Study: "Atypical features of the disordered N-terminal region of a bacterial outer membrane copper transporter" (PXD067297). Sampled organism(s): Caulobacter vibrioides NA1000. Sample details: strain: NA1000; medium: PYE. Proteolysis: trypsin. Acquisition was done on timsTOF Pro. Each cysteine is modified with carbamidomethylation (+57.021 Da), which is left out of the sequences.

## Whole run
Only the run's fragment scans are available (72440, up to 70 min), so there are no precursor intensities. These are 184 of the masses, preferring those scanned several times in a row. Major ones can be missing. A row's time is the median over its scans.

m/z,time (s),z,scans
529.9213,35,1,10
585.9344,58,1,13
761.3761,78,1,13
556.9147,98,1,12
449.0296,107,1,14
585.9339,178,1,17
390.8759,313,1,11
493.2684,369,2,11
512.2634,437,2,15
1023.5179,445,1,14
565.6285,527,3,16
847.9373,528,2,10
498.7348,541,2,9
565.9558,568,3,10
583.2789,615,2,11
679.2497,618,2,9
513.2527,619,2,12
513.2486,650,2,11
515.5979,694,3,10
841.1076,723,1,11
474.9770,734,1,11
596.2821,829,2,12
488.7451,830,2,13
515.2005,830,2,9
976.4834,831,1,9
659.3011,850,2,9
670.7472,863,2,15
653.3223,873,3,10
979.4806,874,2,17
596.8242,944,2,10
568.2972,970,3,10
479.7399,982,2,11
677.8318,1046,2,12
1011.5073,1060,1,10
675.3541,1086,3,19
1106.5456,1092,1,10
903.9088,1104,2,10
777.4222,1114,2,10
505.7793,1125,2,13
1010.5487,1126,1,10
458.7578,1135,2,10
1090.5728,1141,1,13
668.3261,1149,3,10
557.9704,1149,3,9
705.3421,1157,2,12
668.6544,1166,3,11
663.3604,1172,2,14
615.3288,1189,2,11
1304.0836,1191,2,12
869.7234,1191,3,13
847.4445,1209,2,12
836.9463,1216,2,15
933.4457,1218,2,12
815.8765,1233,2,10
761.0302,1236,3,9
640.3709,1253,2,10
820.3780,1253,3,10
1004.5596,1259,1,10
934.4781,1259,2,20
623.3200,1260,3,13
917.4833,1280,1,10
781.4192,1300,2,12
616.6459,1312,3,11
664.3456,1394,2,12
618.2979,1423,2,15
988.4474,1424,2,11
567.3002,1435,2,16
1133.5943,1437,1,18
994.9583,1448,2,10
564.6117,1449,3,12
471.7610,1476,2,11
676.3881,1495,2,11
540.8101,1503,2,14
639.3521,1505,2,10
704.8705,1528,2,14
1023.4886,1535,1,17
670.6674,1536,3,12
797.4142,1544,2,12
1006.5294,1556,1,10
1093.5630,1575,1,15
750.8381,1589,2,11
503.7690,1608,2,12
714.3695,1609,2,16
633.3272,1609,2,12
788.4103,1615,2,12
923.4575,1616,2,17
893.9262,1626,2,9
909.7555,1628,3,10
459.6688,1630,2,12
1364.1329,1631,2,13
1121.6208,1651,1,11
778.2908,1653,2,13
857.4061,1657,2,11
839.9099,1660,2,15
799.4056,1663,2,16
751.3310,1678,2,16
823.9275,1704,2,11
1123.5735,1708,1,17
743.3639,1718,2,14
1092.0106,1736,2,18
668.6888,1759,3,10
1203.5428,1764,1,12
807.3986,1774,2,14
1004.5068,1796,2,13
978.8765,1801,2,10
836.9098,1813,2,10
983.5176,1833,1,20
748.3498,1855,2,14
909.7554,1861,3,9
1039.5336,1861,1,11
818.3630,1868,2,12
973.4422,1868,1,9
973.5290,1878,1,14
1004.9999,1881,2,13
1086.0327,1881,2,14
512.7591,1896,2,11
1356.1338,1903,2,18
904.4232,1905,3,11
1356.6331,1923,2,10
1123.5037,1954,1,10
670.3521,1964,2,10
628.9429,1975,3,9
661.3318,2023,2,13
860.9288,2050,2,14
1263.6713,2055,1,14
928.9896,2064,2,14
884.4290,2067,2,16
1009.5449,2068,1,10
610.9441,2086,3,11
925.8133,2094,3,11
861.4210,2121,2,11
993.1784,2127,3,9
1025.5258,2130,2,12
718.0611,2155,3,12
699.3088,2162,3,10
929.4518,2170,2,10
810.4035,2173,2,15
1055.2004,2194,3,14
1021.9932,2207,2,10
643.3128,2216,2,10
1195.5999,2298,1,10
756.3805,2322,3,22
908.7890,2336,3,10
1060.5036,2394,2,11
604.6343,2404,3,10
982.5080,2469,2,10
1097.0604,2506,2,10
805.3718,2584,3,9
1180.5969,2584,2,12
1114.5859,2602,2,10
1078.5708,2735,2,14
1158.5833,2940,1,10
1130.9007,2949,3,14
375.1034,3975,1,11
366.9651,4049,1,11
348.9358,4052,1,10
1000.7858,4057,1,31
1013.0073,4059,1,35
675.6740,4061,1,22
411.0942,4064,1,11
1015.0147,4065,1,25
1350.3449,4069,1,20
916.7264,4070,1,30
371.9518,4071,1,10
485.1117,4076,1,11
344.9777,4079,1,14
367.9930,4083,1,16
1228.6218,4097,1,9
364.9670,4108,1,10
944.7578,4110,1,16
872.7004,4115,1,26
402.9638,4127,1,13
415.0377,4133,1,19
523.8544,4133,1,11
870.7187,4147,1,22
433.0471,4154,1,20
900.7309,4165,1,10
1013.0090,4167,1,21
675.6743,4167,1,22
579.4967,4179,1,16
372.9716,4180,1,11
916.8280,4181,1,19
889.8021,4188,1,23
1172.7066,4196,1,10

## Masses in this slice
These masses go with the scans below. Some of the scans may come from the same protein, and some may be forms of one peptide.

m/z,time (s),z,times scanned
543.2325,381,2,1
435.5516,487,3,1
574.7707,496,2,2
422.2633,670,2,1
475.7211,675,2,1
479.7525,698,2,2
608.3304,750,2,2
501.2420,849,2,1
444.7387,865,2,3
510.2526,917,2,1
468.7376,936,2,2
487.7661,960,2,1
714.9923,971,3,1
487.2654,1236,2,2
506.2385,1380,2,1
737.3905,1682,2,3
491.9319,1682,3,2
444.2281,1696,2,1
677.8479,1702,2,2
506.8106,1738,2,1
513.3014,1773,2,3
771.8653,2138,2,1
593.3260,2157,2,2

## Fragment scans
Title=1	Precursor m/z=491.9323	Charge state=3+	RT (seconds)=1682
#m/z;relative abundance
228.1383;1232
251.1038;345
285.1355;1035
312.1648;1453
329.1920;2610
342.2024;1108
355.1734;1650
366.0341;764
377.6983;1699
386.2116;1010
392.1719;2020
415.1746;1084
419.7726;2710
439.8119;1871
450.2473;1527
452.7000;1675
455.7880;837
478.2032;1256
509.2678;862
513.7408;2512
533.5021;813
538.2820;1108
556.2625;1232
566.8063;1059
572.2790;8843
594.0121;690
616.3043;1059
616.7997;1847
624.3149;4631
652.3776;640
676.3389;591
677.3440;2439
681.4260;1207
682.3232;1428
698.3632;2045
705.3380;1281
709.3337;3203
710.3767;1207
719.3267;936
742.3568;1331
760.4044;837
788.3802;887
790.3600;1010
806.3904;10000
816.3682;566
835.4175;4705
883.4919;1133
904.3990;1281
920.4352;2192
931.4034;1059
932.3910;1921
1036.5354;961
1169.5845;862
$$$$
Best match: LIDVLNPHNEPGR
Posterior probability: 99%
Lower-ranked matches: none in contention
Assignments: y3-17 312.1648 | y3 329.1920 | b3 342.2024 | y6^2 355.1734 | internal PHNE 478.2032 | y5 572.2790 | y11^2 624.3149 | y6 709.3337 | y7-18 788.3802 | y7 806.3904 | y8 920.4352

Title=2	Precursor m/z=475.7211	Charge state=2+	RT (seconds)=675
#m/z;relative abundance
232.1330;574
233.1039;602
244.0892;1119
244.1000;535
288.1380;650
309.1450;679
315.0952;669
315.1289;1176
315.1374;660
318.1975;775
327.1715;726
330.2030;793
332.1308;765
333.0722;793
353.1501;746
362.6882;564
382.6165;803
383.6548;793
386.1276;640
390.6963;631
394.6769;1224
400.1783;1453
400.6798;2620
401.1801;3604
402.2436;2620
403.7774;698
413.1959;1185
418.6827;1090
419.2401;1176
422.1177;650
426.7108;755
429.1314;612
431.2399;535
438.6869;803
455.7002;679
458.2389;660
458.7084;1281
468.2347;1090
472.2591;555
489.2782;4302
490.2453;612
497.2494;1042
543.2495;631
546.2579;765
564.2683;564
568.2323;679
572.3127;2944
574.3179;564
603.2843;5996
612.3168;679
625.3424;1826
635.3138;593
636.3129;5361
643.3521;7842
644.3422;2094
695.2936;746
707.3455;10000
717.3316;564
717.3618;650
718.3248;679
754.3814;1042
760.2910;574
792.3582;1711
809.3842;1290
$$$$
Best match: DQAM(+15.99)SQVR
Posterior probability: 95%
Lower-ranked matches: none in contention
Assignments: b2 244.0892 | b3 315.1289 | y3 402.2436 | y4-17 472.2591 | y4 489.2782 | y5-64 572.3127 | y5 636.3129 | y6-64 643.3521 | y6 707.3455

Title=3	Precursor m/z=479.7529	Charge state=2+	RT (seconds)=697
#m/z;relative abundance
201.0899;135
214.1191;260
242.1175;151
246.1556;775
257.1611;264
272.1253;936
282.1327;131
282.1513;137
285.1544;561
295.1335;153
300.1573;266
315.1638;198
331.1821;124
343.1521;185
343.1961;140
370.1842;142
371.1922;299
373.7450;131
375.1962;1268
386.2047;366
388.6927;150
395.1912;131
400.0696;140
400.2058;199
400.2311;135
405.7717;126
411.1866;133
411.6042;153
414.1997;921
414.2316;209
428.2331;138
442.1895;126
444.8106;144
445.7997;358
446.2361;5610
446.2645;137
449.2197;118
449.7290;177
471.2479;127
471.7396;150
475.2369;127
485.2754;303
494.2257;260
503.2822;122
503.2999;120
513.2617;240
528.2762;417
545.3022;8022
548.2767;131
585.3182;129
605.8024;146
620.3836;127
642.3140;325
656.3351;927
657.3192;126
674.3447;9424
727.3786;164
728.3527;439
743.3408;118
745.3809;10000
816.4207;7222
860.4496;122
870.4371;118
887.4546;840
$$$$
Best match: AAAAEVAEAR
Posterior probability: 99%
Lower-ranked matches: none in contention
Assignments: b3 214.1191 | y2 246.1556 | a4 257.1611 | internal AAE 272.1253 | b4 285.1544 | internal AAEV 371.1922 | y3 375.1962 | a5 386.2047 | y8-17^2 400.2058 | b5 414.1997 | y4 446.2361 | b6 513.2617 | y5-17 528.2762 | y5 545.3022 | y6-18 656.3351 | y6-17 657.3192 | y6 674.3447 | y7-18 727.3786 | y7-17 728.3527 | y7 745.3809 | y8 816.4207 | y9-17 870.4371 | y9 887.4546

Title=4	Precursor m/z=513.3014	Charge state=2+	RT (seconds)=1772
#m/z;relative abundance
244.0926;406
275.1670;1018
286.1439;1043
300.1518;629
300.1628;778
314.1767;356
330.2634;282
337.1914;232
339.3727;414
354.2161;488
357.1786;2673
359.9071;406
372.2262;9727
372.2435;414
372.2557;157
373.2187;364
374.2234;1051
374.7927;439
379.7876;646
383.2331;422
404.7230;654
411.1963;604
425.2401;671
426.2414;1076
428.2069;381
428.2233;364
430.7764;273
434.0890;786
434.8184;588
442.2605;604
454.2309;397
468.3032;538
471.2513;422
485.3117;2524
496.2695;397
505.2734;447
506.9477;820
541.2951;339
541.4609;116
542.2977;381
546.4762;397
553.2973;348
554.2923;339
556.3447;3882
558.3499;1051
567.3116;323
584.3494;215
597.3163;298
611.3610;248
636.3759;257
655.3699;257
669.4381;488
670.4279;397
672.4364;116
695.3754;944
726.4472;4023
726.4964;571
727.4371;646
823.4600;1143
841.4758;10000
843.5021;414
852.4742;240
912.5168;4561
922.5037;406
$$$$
Best match: LADGLALPAGK
Posterior probability: 99%
Lower-ranked matches: none in contention
Assignments: internal ADG 244.0926 | y3 275.1670 | b3 300.1518 | y4-18 354.2161 | b4 357.1786 | y4 372.2262 | y5 485.3117 | b6 541.2951 | y6 556.3447 | b7-18 636.3759 | y7 669.4381 | y8 726.4472 | y9-18 823.4600 | y9 841.4758 | y10 912.5168

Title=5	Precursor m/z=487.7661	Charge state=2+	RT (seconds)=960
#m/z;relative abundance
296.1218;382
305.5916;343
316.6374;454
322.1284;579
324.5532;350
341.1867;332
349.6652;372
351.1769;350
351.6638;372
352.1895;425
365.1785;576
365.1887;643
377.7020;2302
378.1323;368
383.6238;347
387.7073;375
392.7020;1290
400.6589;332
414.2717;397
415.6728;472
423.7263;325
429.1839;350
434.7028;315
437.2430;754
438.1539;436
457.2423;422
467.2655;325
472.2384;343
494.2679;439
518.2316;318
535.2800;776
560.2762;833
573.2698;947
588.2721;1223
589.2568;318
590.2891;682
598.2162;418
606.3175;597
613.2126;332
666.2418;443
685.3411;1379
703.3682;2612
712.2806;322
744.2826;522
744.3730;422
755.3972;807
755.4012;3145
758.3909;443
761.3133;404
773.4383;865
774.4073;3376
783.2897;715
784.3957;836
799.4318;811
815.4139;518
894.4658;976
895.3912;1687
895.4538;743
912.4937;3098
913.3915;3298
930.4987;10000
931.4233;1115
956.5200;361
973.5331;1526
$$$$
Best match: no reliable match

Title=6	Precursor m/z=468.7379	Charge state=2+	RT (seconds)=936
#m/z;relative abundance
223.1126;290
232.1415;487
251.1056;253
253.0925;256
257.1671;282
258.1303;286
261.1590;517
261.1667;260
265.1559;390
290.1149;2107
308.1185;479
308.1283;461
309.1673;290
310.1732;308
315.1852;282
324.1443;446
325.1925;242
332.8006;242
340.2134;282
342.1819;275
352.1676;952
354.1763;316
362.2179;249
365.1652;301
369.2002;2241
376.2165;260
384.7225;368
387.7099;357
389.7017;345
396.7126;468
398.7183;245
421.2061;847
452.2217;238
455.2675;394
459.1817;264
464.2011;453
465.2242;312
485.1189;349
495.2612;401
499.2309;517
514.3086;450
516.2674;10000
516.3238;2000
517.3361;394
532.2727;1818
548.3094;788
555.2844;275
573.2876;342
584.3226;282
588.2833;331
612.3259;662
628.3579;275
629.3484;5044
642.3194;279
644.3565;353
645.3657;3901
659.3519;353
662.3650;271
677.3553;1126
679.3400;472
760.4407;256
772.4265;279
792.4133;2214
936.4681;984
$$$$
Best match: GSYIFHGR
Posterior probability: 99%
Lower-ranked matches: none in contention
Assignments: y2 232.1415 | internal SY 251.1056 | internal IF 261.1590 | b3-18 290.1149 | b3 308.1283 | y5^2 315.1852 | y3-17 352.1676 | y3 369.2002 | y6^2 396.7126 | b4 421.2061 | y4 516.2674 | y5-17 612.3259 | y5 629.3484 | y6 792.4133 | parent 936.4681

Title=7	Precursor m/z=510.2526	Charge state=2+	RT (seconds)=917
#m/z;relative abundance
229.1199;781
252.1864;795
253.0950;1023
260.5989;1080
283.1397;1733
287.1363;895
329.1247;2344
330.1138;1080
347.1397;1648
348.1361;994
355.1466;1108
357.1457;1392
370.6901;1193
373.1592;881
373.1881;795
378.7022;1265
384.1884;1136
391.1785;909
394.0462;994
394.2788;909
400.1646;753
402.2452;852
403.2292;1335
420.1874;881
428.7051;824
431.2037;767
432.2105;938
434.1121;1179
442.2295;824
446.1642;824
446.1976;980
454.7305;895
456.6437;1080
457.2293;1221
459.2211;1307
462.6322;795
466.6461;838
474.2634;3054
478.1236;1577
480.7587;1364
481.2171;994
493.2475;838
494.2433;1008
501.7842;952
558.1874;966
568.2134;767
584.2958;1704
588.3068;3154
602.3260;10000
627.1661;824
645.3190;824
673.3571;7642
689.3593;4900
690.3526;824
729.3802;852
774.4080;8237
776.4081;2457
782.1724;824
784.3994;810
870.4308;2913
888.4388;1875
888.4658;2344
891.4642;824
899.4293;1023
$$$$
Best match: MNTAQALDR
Posterior probability: 99%
Lower-ranked matches: none in contention
Assignments: y4-17^2 229.1199 | internal NTA 287.1363 | b3-18 329.1247 | b3-17 330.1138 | b3 347.1397 | y7-18^2 378.7022 | b4-18 400.1646 | y3 403.2292 | y4 474.2634 | y5 602.3260 | y6 673.3571 | y7 774.4080 | y8-18 870.4308 | y8 888.4658

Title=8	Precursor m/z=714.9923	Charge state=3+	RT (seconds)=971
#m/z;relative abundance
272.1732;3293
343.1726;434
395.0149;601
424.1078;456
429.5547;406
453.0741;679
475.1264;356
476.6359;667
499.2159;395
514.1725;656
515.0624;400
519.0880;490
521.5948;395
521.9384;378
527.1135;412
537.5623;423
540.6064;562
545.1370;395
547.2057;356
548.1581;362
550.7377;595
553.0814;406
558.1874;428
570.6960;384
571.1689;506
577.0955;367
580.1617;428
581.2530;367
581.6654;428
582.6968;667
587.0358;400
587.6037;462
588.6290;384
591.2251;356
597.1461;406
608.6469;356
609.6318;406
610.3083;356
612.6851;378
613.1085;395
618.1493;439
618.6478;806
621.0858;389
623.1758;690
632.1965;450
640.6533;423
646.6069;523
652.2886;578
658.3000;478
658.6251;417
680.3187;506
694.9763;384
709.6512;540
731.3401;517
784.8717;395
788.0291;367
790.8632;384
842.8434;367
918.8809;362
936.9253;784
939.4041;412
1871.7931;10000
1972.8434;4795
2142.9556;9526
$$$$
Best match: AVSETDLADRYHTHCDPR
Posterior probability: 60%
Lower-ranked matches: none in contention
Assignments: y2 272.1732 | internal ADR 343.1726 | internal THCD 514.1725 | b16 1871.7931 | y16 1972.8434 | parent 2142.9556

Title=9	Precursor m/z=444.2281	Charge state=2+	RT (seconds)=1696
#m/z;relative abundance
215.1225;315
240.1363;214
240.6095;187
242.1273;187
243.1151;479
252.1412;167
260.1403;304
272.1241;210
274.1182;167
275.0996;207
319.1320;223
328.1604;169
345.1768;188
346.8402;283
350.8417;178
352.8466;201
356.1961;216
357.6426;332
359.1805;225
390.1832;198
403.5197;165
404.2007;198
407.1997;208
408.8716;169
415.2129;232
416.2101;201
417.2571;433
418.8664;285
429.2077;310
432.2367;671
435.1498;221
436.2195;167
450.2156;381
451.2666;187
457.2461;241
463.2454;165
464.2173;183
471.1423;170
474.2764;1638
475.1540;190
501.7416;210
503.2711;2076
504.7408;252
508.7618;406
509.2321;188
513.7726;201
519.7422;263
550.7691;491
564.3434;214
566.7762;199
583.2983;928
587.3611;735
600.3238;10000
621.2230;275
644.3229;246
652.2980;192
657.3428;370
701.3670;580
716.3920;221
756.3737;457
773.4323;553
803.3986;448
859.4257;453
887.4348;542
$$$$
Best match: WTPAAWR
Posterior probability: 95%
Lower-ranked matches: none in contention
Assignments: y4^2 252.1412 | a2 260.1403 | y3-17 415.2129 | y3 432.2367 | y4 503.2711 | y5-17 583.2983 | y5 600.3238 | y6 701.3670

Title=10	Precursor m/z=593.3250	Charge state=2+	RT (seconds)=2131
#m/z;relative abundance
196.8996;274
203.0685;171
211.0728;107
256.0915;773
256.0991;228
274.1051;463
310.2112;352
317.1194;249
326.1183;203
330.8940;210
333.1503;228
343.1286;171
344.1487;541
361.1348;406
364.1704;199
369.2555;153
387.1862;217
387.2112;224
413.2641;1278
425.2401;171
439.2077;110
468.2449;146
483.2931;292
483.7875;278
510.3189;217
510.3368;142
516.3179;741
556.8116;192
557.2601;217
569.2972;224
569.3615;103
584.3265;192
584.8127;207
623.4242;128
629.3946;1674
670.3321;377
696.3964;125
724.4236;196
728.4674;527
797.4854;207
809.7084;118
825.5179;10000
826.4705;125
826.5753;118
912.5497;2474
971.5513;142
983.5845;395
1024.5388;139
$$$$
Best match: DSASPVIILDR
Posterior probability: 99%
Lower-ranked matches: none in contention
Assignments: b2 203.0685 | b3-18 256.0915 | b3 274.1051 | internal PVI 310.2112 | b4-18 343.1286 | b4 361.1348 | y7^2 413.2641 | y9-18^2 483.2931 | y9-17^2 483.7875 | y4 516.3179 | b6 557.2601 | parent-18^2 584.3265 | parent-17^2 584.8127 | y5 629.3946 | b7 670.3321 | y6 728.4674 | y7 825.5179 | y8 912.5497 | y9 983.5845

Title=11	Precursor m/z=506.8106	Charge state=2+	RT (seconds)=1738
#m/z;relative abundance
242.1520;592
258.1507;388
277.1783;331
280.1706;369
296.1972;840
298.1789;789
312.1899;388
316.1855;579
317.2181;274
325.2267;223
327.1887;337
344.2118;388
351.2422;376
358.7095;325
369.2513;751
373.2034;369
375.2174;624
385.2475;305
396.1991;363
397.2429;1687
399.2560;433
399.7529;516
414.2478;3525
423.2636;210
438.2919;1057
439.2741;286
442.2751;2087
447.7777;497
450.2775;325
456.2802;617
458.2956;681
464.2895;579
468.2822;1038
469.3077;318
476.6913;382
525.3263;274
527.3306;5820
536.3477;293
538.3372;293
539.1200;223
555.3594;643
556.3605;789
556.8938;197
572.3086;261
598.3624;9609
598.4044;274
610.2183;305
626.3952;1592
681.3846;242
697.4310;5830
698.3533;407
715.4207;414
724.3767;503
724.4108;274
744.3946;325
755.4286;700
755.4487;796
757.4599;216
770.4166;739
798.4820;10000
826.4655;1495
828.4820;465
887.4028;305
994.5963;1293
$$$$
Best match: TLTVALAPAR
Posterior probability: 99%
Lower-ranked matches: none in contention
Assignments: b3-18 298.1789 | b3 316.1855 | b4-18 397.2429 | y8^2 399.7529 | y4 414.2478 | y9-17^2 447.7777 | y9^2 456.2802 | b5-18 468.2822 | y5 527.3306 | y6 598.3624 | y7 697.4310 | y8 798.4820

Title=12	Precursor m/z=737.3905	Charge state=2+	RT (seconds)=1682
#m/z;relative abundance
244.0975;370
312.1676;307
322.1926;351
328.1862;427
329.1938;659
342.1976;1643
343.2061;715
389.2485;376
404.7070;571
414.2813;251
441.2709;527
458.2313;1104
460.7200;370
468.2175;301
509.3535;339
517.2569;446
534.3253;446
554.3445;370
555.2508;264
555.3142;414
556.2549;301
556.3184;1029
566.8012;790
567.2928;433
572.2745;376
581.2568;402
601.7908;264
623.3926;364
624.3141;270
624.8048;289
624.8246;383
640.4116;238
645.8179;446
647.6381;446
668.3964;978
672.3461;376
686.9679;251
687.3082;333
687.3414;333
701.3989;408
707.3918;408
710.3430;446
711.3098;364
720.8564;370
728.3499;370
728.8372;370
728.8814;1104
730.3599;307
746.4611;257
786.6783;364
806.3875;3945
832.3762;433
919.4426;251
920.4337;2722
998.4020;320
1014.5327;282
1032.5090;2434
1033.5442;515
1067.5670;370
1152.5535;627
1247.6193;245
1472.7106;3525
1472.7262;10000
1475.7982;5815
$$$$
The same neutral mass as scan 1, in a different charge state and at about the same time. Shared peaks include scan 1's b3, y3, y5, y7, y8 and y11^2.
Best match: LIDVLNPHNEPGR
Posterior probability: 99%
Lower-ranked matches: none in contention
Assignments: y3-17 312.1676 | internal IDV 328.1862 | y3 329.1938 | b3 342.1976 | b4 441.2709 | y4 458.2313 | y8^2 460.7200 | y9^2 517.2569 | b5 554.3445 | y5-17 555.2508 | y10^2 566.8012 | y5 572.2745 | y11^2 624.3141 | b6 668.3964 | y12-17^2 672.3461 | parent-17^2 728.8814 | y7 806.3875 | y8 920.4337 | y11 1247.6193

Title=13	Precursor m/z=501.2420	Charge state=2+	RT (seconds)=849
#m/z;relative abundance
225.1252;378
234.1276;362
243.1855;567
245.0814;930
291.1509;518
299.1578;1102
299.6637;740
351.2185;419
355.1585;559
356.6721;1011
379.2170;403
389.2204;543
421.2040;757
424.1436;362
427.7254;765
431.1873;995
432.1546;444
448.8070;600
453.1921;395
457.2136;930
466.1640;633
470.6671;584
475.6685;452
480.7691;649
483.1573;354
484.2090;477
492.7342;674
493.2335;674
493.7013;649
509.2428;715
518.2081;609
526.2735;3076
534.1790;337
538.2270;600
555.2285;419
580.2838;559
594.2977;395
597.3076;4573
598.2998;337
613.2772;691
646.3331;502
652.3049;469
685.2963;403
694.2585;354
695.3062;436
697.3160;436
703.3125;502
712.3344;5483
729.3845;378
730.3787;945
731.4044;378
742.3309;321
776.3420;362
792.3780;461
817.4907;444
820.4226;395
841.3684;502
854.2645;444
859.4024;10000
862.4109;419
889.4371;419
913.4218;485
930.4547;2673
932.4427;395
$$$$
Best match: AAFDAHVDR
Posterior probability: 99%
Lower-ranked matches: none in contention
Assignments: y5^2 299.1578 | b7^2 356.6721 | y3 389.2204 | y7-18^2 421.2040 | y8-17^2 457.2136 | parent-17^2 492.7342 | parent-17^2 iso1 493.2335 | y4-17 509.2428 | y4 526.2735 | y5-17 580.2838 | y5 597.3076 | b6 613.2772 | y6-17 695.3062 | b7 712.3344 | y7 859.4024 | y8-17 913.4218 | y8 930.4547

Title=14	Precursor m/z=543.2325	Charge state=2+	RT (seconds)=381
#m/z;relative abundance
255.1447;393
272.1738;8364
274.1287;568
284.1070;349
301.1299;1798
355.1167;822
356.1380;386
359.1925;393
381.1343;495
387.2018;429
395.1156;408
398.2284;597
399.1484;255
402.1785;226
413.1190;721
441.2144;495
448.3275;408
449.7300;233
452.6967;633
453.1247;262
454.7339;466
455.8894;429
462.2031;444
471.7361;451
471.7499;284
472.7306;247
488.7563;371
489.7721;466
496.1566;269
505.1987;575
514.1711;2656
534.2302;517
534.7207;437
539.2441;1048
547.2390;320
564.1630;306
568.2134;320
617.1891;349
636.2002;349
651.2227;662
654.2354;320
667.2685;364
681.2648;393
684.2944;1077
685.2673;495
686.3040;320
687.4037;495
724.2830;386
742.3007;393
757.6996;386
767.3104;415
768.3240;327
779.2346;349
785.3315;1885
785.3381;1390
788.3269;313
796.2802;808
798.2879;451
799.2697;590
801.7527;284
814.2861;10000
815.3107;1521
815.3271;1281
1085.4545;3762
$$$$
Best match: YHTHCDPR
Posterior probability: 99%
Lower-ranked matches: none in contention
Assignments: y2-17 255.1447 | y2 272.1738 | b2 301.1299 | internal THC-18 381.1343 | y3 387.2018 | internal THC 399.1484 | b3 402.1785 | y7-18^2 452.6967 | parent-18^2 534.2302 | parent-17^2 534.7207 | b4 539.2441 | y4 547.2390 | y5-17 667.2685 | b5-18 681.2648 | y5 684.2944 | y6-18 767.3104 | y6-17 768.3240 | y6 785.3381 | b6-18 796.2802 | b6 814.2861

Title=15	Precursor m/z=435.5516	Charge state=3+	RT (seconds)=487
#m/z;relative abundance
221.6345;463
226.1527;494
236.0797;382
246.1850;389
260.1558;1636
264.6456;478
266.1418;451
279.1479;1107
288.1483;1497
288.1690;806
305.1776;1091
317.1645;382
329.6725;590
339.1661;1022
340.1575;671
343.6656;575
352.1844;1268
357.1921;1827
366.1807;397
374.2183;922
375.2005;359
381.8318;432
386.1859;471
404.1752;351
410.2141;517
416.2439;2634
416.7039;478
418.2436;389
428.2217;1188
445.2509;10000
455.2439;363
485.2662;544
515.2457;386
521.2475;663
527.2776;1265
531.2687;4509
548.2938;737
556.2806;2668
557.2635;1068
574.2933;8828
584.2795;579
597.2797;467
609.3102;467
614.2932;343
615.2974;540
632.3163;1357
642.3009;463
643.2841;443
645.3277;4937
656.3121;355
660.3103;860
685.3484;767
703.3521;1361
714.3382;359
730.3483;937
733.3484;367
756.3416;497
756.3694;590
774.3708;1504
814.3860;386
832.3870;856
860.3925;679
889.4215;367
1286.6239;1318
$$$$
Best match: RMKDEAEAQAR
Posterior probability: 99%
Lower-ranked matches: none in contention
Assignments: a2 260.1558 | b4^2 266.1418 | b2 288.1483 | y3-17 357.1921 | b6^2 366.1807 | y3 374.2183 | b3 416.2439 | y4-17 428.2217 | y4 445.2509 | b9-18^2 521.2475 | b4 531.2687 | y5-18 556.2806 | y5-17 557.2635 | y5 574.2933 | a5 632.3163 | b5-18 642.3009 | b5-17 643.2841 | y6 645.3277 | b5 660.3103 | y7-18 756.3694 | y7 774.3708 | b7 860.3925

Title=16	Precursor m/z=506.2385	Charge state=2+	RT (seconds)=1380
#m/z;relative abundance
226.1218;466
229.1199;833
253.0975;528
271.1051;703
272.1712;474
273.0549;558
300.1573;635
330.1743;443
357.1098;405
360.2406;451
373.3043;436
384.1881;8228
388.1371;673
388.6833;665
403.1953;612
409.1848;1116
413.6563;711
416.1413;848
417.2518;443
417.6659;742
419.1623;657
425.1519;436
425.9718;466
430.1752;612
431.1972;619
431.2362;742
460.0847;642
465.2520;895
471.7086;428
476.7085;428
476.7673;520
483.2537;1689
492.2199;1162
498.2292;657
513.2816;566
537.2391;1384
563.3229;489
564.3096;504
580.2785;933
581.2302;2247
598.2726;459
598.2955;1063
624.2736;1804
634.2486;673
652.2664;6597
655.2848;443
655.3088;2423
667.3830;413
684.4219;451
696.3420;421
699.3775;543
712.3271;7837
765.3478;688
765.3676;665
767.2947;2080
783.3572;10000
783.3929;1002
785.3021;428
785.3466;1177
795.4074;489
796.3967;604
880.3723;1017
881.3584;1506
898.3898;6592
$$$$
Best match: LDAGGDVHDL
Posterior probability: 99%
Lower-ranked matches: none in contention
Assignments: b2 229.1199 | b3 300.1573 | y3 384.1881 | internal GDVH 409.1848 | y4-18 465.2520 | y4 483.2537 | y5-18 580.2785 | y5 598.2726 | y6 655.3088 | y7 712.3271 | b8 765.3478 | y8 783.3572 | b9 880.3723 | y9 898.3898

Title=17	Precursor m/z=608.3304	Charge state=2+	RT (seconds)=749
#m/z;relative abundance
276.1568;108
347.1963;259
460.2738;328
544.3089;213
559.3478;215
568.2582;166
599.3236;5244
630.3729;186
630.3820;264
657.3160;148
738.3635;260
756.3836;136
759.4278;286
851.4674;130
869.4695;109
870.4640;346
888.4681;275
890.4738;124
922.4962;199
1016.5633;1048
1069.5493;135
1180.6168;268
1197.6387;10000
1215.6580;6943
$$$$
Best match: QAKEEAVLAEK
Posterior probability: 99%
Lower-ranked matches: none in contention
Assignments: y2 276.1568 | y3 347.1963 | y4 460.2738 | y10^2 544.3089 | y5 559.3478 | parent-18^2 599.3236 | y6 630.3820 | b6 657.3160 | b7-18 738.3635 | b7 756.3836 | y7 759.4278 | b8-18 851.4674 | b8 869.4695 | y8-18 870.4640 | y8 888.4681 | b9-18 922.4962 | y9 1016.5633 | b10 1069.5493 | parent 1215.6580

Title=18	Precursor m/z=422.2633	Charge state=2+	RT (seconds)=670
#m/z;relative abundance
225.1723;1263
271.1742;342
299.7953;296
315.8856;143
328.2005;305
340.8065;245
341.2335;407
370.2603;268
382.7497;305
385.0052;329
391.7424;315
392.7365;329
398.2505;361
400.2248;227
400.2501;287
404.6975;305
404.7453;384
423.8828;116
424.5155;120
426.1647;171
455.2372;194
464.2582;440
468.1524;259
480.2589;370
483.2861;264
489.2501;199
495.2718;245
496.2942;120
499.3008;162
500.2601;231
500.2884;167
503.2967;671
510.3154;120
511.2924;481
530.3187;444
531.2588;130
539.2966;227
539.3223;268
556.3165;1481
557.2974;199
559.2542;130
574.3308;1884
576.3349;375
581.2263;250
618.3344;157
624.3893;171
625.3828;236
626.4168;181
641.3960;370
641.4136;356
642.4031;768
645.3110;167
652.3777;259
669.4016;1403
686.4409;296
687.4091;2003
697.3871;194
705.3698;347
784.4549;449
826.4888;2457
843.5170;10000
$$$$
Best match: RLAGTGLR
Posterior probability: 98%
Lower-ranked matches: none in contention
Assignments: y2-17 271.1742 | y3-17 328.2005 | b3 341.2335 | b4 398.2505 | b5 499.3008 | y5 503.2967 | b6-17 539.2966 | b6 556.3165 | y6-17 557.2974 | y6 574.3308 | a7 641.4136 | b7-17 652.3777 | b7 669.4016 | y7 687.4091 | parent 843.5170

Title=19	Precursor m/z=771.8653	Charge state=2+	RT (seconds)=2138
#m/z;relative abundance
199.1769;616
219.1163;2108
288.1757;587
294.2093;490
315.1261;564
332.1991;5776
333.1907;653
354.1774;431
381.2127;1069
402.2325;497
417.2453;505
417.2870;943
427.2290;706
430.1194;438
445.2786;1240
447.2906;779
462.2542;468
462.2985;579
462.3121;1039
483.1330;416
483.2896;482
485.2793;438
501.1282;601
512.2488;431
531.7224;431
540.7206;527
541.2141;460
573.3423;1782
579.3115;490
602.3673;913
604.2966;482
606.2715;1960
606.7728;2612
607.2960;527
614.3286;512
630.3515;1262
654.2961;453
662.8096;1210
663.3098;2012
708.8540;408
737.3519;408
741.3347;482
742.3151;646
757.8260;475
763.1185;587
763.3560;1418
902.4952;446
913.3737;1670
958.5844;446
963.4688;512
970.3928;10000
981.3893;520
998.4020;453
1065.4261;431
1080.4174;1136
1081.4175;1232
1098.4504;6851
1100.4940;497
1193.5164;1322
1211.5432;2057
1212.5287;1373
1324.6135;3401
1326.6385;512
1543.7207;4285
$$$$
Best match: AFLLQGGDCAESFK
Posterior probability: 99%
Lower-ranked matches: none in contention
Assignments: b2 219.1163 | b3 332.1991 | y3 381.2127 | a4 417.2870 | b4 445.2786 | y10-18^2 540.7206 | y10-17^2 541.2141 | b5 573.3423 | a6 602.3673 | y11^2 606.2715 | y11^2 iso1 606.7728 | b6 630.3515 | y12-17^2 654.2961 | y12^2 662.8096 | y6 741.3347 | parent-17^2 763.3560 | y8 913.3737 | y9 970.3928 | y10-17 1081.4175 | y10 1098.4504 | y11-18 1193.5164 | y11 1211.5432 | y12 1324.6135

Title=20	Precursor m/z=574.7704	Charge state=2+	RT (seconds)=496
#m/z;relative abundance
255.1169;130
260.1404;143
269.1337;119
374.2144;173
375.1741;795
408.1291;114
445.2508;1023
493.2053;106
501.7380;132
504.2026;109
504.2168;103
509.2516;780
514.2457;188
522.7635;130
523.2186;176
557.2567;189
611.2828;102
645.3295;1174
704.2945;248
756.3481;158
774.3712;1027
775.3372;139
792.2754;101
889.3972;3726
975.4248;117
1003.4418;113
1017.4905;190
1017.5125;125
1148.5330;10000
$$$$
Compared with scan 15, the neutral mass is about 156.11 Da lighter. Shared peaks include that scan's y3, y4, y6 and y7. Shifted by that mass: that scan's b3 to 260.1404 (b2 here), b7 to 704.2945 (b6 here).
Best match: MKDEAEAQAR
Posterior probability: 99%
Lower-ranked matches: none in contention
Assignments: b2 260.1404 | y3 374.2144 | b3 375.1741 | y4 445.2508 | b4 504.2168 | y9^2 509.2516 | y5-17 557.2567 | y6 645.3295 | b6 704.2945 | y7 774.3712 | b7 775.3372 | y8 889.3972 | y9 1017.4905 | parent 1148.5330

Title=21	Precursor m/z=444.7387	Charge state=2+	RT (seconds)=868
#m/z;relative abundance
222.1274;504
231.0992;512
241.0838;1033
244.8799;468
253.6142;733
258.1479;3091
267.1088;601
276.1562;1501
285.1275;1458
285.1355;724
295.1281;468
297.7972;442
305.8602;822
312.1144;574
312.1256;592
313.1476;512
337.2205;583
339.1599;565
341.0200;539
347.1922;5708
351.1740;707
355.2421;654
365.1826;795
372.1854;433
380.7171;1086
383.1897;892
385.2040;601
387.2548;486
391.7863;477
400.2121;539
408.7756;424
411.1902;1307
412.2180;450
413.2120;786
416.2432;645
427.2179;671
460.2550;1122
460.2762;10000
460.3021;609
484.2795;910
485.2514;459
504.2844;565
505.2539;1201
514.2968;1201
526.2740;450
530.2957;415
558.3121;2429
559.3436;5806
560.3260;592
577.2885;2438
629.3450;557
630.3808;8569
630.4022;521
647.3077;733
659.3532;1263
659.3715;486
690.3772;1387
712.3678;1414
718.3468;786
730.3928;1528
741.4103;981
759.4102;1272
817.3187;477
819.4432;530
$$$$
Relative to scan 17, this peptide measures about 327.18 Da lighter. Shared peaks include that scan's y2, y3, y4, y5 and y6.
Best match: EEAVLAEK
Posterior probability: 99%
Lower-ranked matches: none in contention
Assignments: y4-17^2 222.1274 | a2 231.0992 | b2-18 241.0838 | y2-18 258.1479 | y2 276.1562 | y3 347.1922 | b4-18 411.1902 | y4 460.2762 | y5 559.3436 | y6 630.3808 | y7-18 741.4103

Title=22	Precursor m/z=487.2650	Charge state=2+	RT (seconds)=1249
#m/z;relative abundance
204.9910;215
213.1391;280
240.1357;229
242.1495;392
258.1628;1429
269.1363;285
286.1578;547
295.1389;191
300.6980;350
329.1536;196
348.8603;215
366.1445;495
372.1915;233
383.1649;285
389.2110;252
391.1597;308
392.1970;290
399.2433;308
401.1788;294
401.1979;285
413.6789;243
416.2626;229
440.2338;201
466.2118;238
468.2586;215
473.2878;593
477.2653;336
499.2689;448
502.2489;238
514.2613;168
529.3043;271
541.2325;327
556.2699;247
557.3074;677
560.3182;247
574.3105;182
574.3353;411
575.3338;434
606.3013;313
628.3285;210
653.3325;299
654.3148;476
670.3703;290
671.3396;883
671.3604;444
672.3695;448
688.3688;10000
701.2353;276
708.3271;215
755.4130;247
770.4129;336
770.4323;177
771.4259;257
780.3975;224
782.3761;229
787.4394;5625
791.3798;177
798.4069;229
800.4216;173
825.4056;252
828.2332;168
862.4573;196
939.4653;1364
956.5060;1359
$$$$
Best match: WVNTGQLR
Posterior probability: 99%
Lower-ranked matches: none in contention
Assignments: internal QL 242.1495 | a2 258.1628 | b2 286.1578 | internal VNTG 372.1915 | b3-17 383.1649 | y3-17 399.2433 | internal NTGQ 401.1788 | y3 416.2626 | y4 473.2878 | b5-17 541.2325 | y5-17 557.3074 | y5 574.3353 | y6-18 670.3703 | y6-17 671.3396 | y6 688.3688 | y7-17 770.4129 | b7-17 782.3761 | y7 787.4394

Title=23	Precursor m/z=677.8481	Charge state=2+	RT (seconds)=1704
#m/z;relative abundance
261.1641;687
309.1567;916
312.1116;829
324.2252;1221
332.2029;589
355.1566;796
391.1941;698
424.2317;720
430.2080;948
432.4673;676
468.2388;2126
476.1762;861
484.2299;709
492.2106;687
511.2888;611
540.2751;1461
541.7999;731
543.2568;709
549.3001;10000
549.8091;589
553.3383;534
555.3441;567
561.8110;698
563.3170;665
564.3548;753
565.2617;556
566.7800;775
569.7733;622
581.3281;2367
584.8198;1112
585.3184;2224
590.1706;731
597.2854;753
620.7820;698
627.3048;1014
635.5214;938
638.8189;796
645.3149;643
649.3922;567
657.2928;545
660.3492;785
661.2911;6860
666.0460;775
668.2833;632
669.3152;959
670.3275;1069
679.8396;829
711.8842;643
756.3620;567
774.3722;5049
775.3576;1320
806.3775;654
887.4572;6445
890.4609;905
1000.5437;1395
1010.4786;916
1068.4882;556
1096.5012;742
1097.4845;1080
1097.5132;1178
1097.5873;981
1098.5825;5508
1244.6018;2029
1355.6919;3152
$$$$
Best match: ADAPILIDQEGGR
Posterior probability: 99%
Lower-ranked matches: none in contention
Assignments: internal PIL 324.2252 | b4 355.1566 | b5 468.2388 | y10^2 549.3001 | b6-18 563.3170 | b6 581.3281 | y11^2 584.8198 | y6 661.2911 | y7-18 756.3620 | y7 774.3722 | y8 887.4572 | y9 1000.5437 | y10 1097.5873

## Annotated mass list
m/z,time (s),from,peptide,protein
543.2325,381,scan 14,YHTHCDPR,Phospho-2-dehydro-3-deoxyheptonate aldolase (A0A0H3CBY3)
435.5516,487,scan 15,RMKDEAEAQAR,atpF
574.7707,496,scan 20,MKDEAEAQAR,atpF
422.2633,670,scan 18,RLAGTGLR,TonB-dependent outer membrane receptor (A0A0H3CBJ1)
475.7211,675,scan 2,DQAM(+15.99)SQVR,atpF
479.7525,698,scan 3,AAAAEVAEAR,atpF
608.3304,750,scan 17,QAKEEAVLAEK,atpF
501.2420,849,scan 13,AAFDAHVDR,DUF2939 domain-containing protein (A0A0H3C4C3)
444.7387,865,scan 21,EEAVLAEK,atpF
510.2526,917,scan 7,MNTAQALDR,TonB-dependent outer membrane receptor (A0A0H3CBJ1)
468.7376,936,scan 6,GSYIFHGR,rplR
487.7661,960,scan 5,no label,-
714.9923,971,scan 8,AVSETDLADRYHTHCDPR (uncertain),"Phospho-2-dehydro-3-deoxyheptonate aldolase (A0A0H3CBY3), if the peptide is right"
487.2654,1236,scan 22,WVNTGQLR,TonB-dependent outer membrane receptor (A0A0H3CBJ1)
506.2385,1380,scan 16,LDAGGDVHDL,DUF2939 domain-containing protein (A0A0H3C4C3)
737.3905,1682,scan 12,LIDVLNPHNEPGR,Phospho-2-dehydro-3-deoxyheptonate aldolase (A0A0H3CBY3)
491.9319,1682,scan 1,LIDVLNPHNEPGR,Phospho-2-dehydro-3-deoxyheptonate aldolase (A0A0H3CBY3)
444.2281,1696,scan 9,WTPAAWR,Phospho-2-dehydro-3-deoxyheptonate aldolase (A0A0H3CBY3)
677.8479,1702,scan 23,ADAPILIDQEGGR,beta-N-acetylhexosaminidase (A0A0H3C9G9)
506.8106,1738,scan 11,TLTVALAPAR,TonB-dependent outer membrane receptor (A0A0H3CBJ1)
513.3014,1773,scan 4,LADGLALPAGK,Copper(I)-binding protein (A0A0H3CFF5)
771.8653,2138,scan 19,AFLLQGGDCAESFK,Phospho-2-dehydro-3-deoxyheptonate aldolase (A0A0H3CBY3)
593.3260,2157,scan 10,DSASPVIILDR,TonB-dependent outer membrane receptor (A0A0H3CBJ1)

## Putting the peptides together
- Scans 1, 9, 12, 14 and 19: 4 peptides of Phospho-2-dehydro-3-deoxyheptonate aldolase (CCNA_02385, A0A0H3CBY3). These scans cover residues 5-11, 62-75, 305-317 and 422-429 of its 459 residues. Scan 8 may belong here too.
- Scans 2, 3, 15, 17, 20 and 21: 6 peptides of ATP synthase subunit b (atpF, A0A0H3C3F7). These scans cover residues 76-96, 118-128 and 141-148 of its 177 residues.
- Scans 7, 10, 11, 18 and 22: 5 peptides of TonB-dependent outer membrane receptor (CCNA_02792, A0A0H3CBJ1). These scans cover residues 97-105, 177-187, 253-260, 775-784 and 867-874 of its 1028 residues.
- Scans 13 and 16: 2 peptides of DUF2939 domain-containing protein (CCNA_00039, A0A0H3C4C3). These scans cover residues 27-36 and 46-54 of its 172 residues.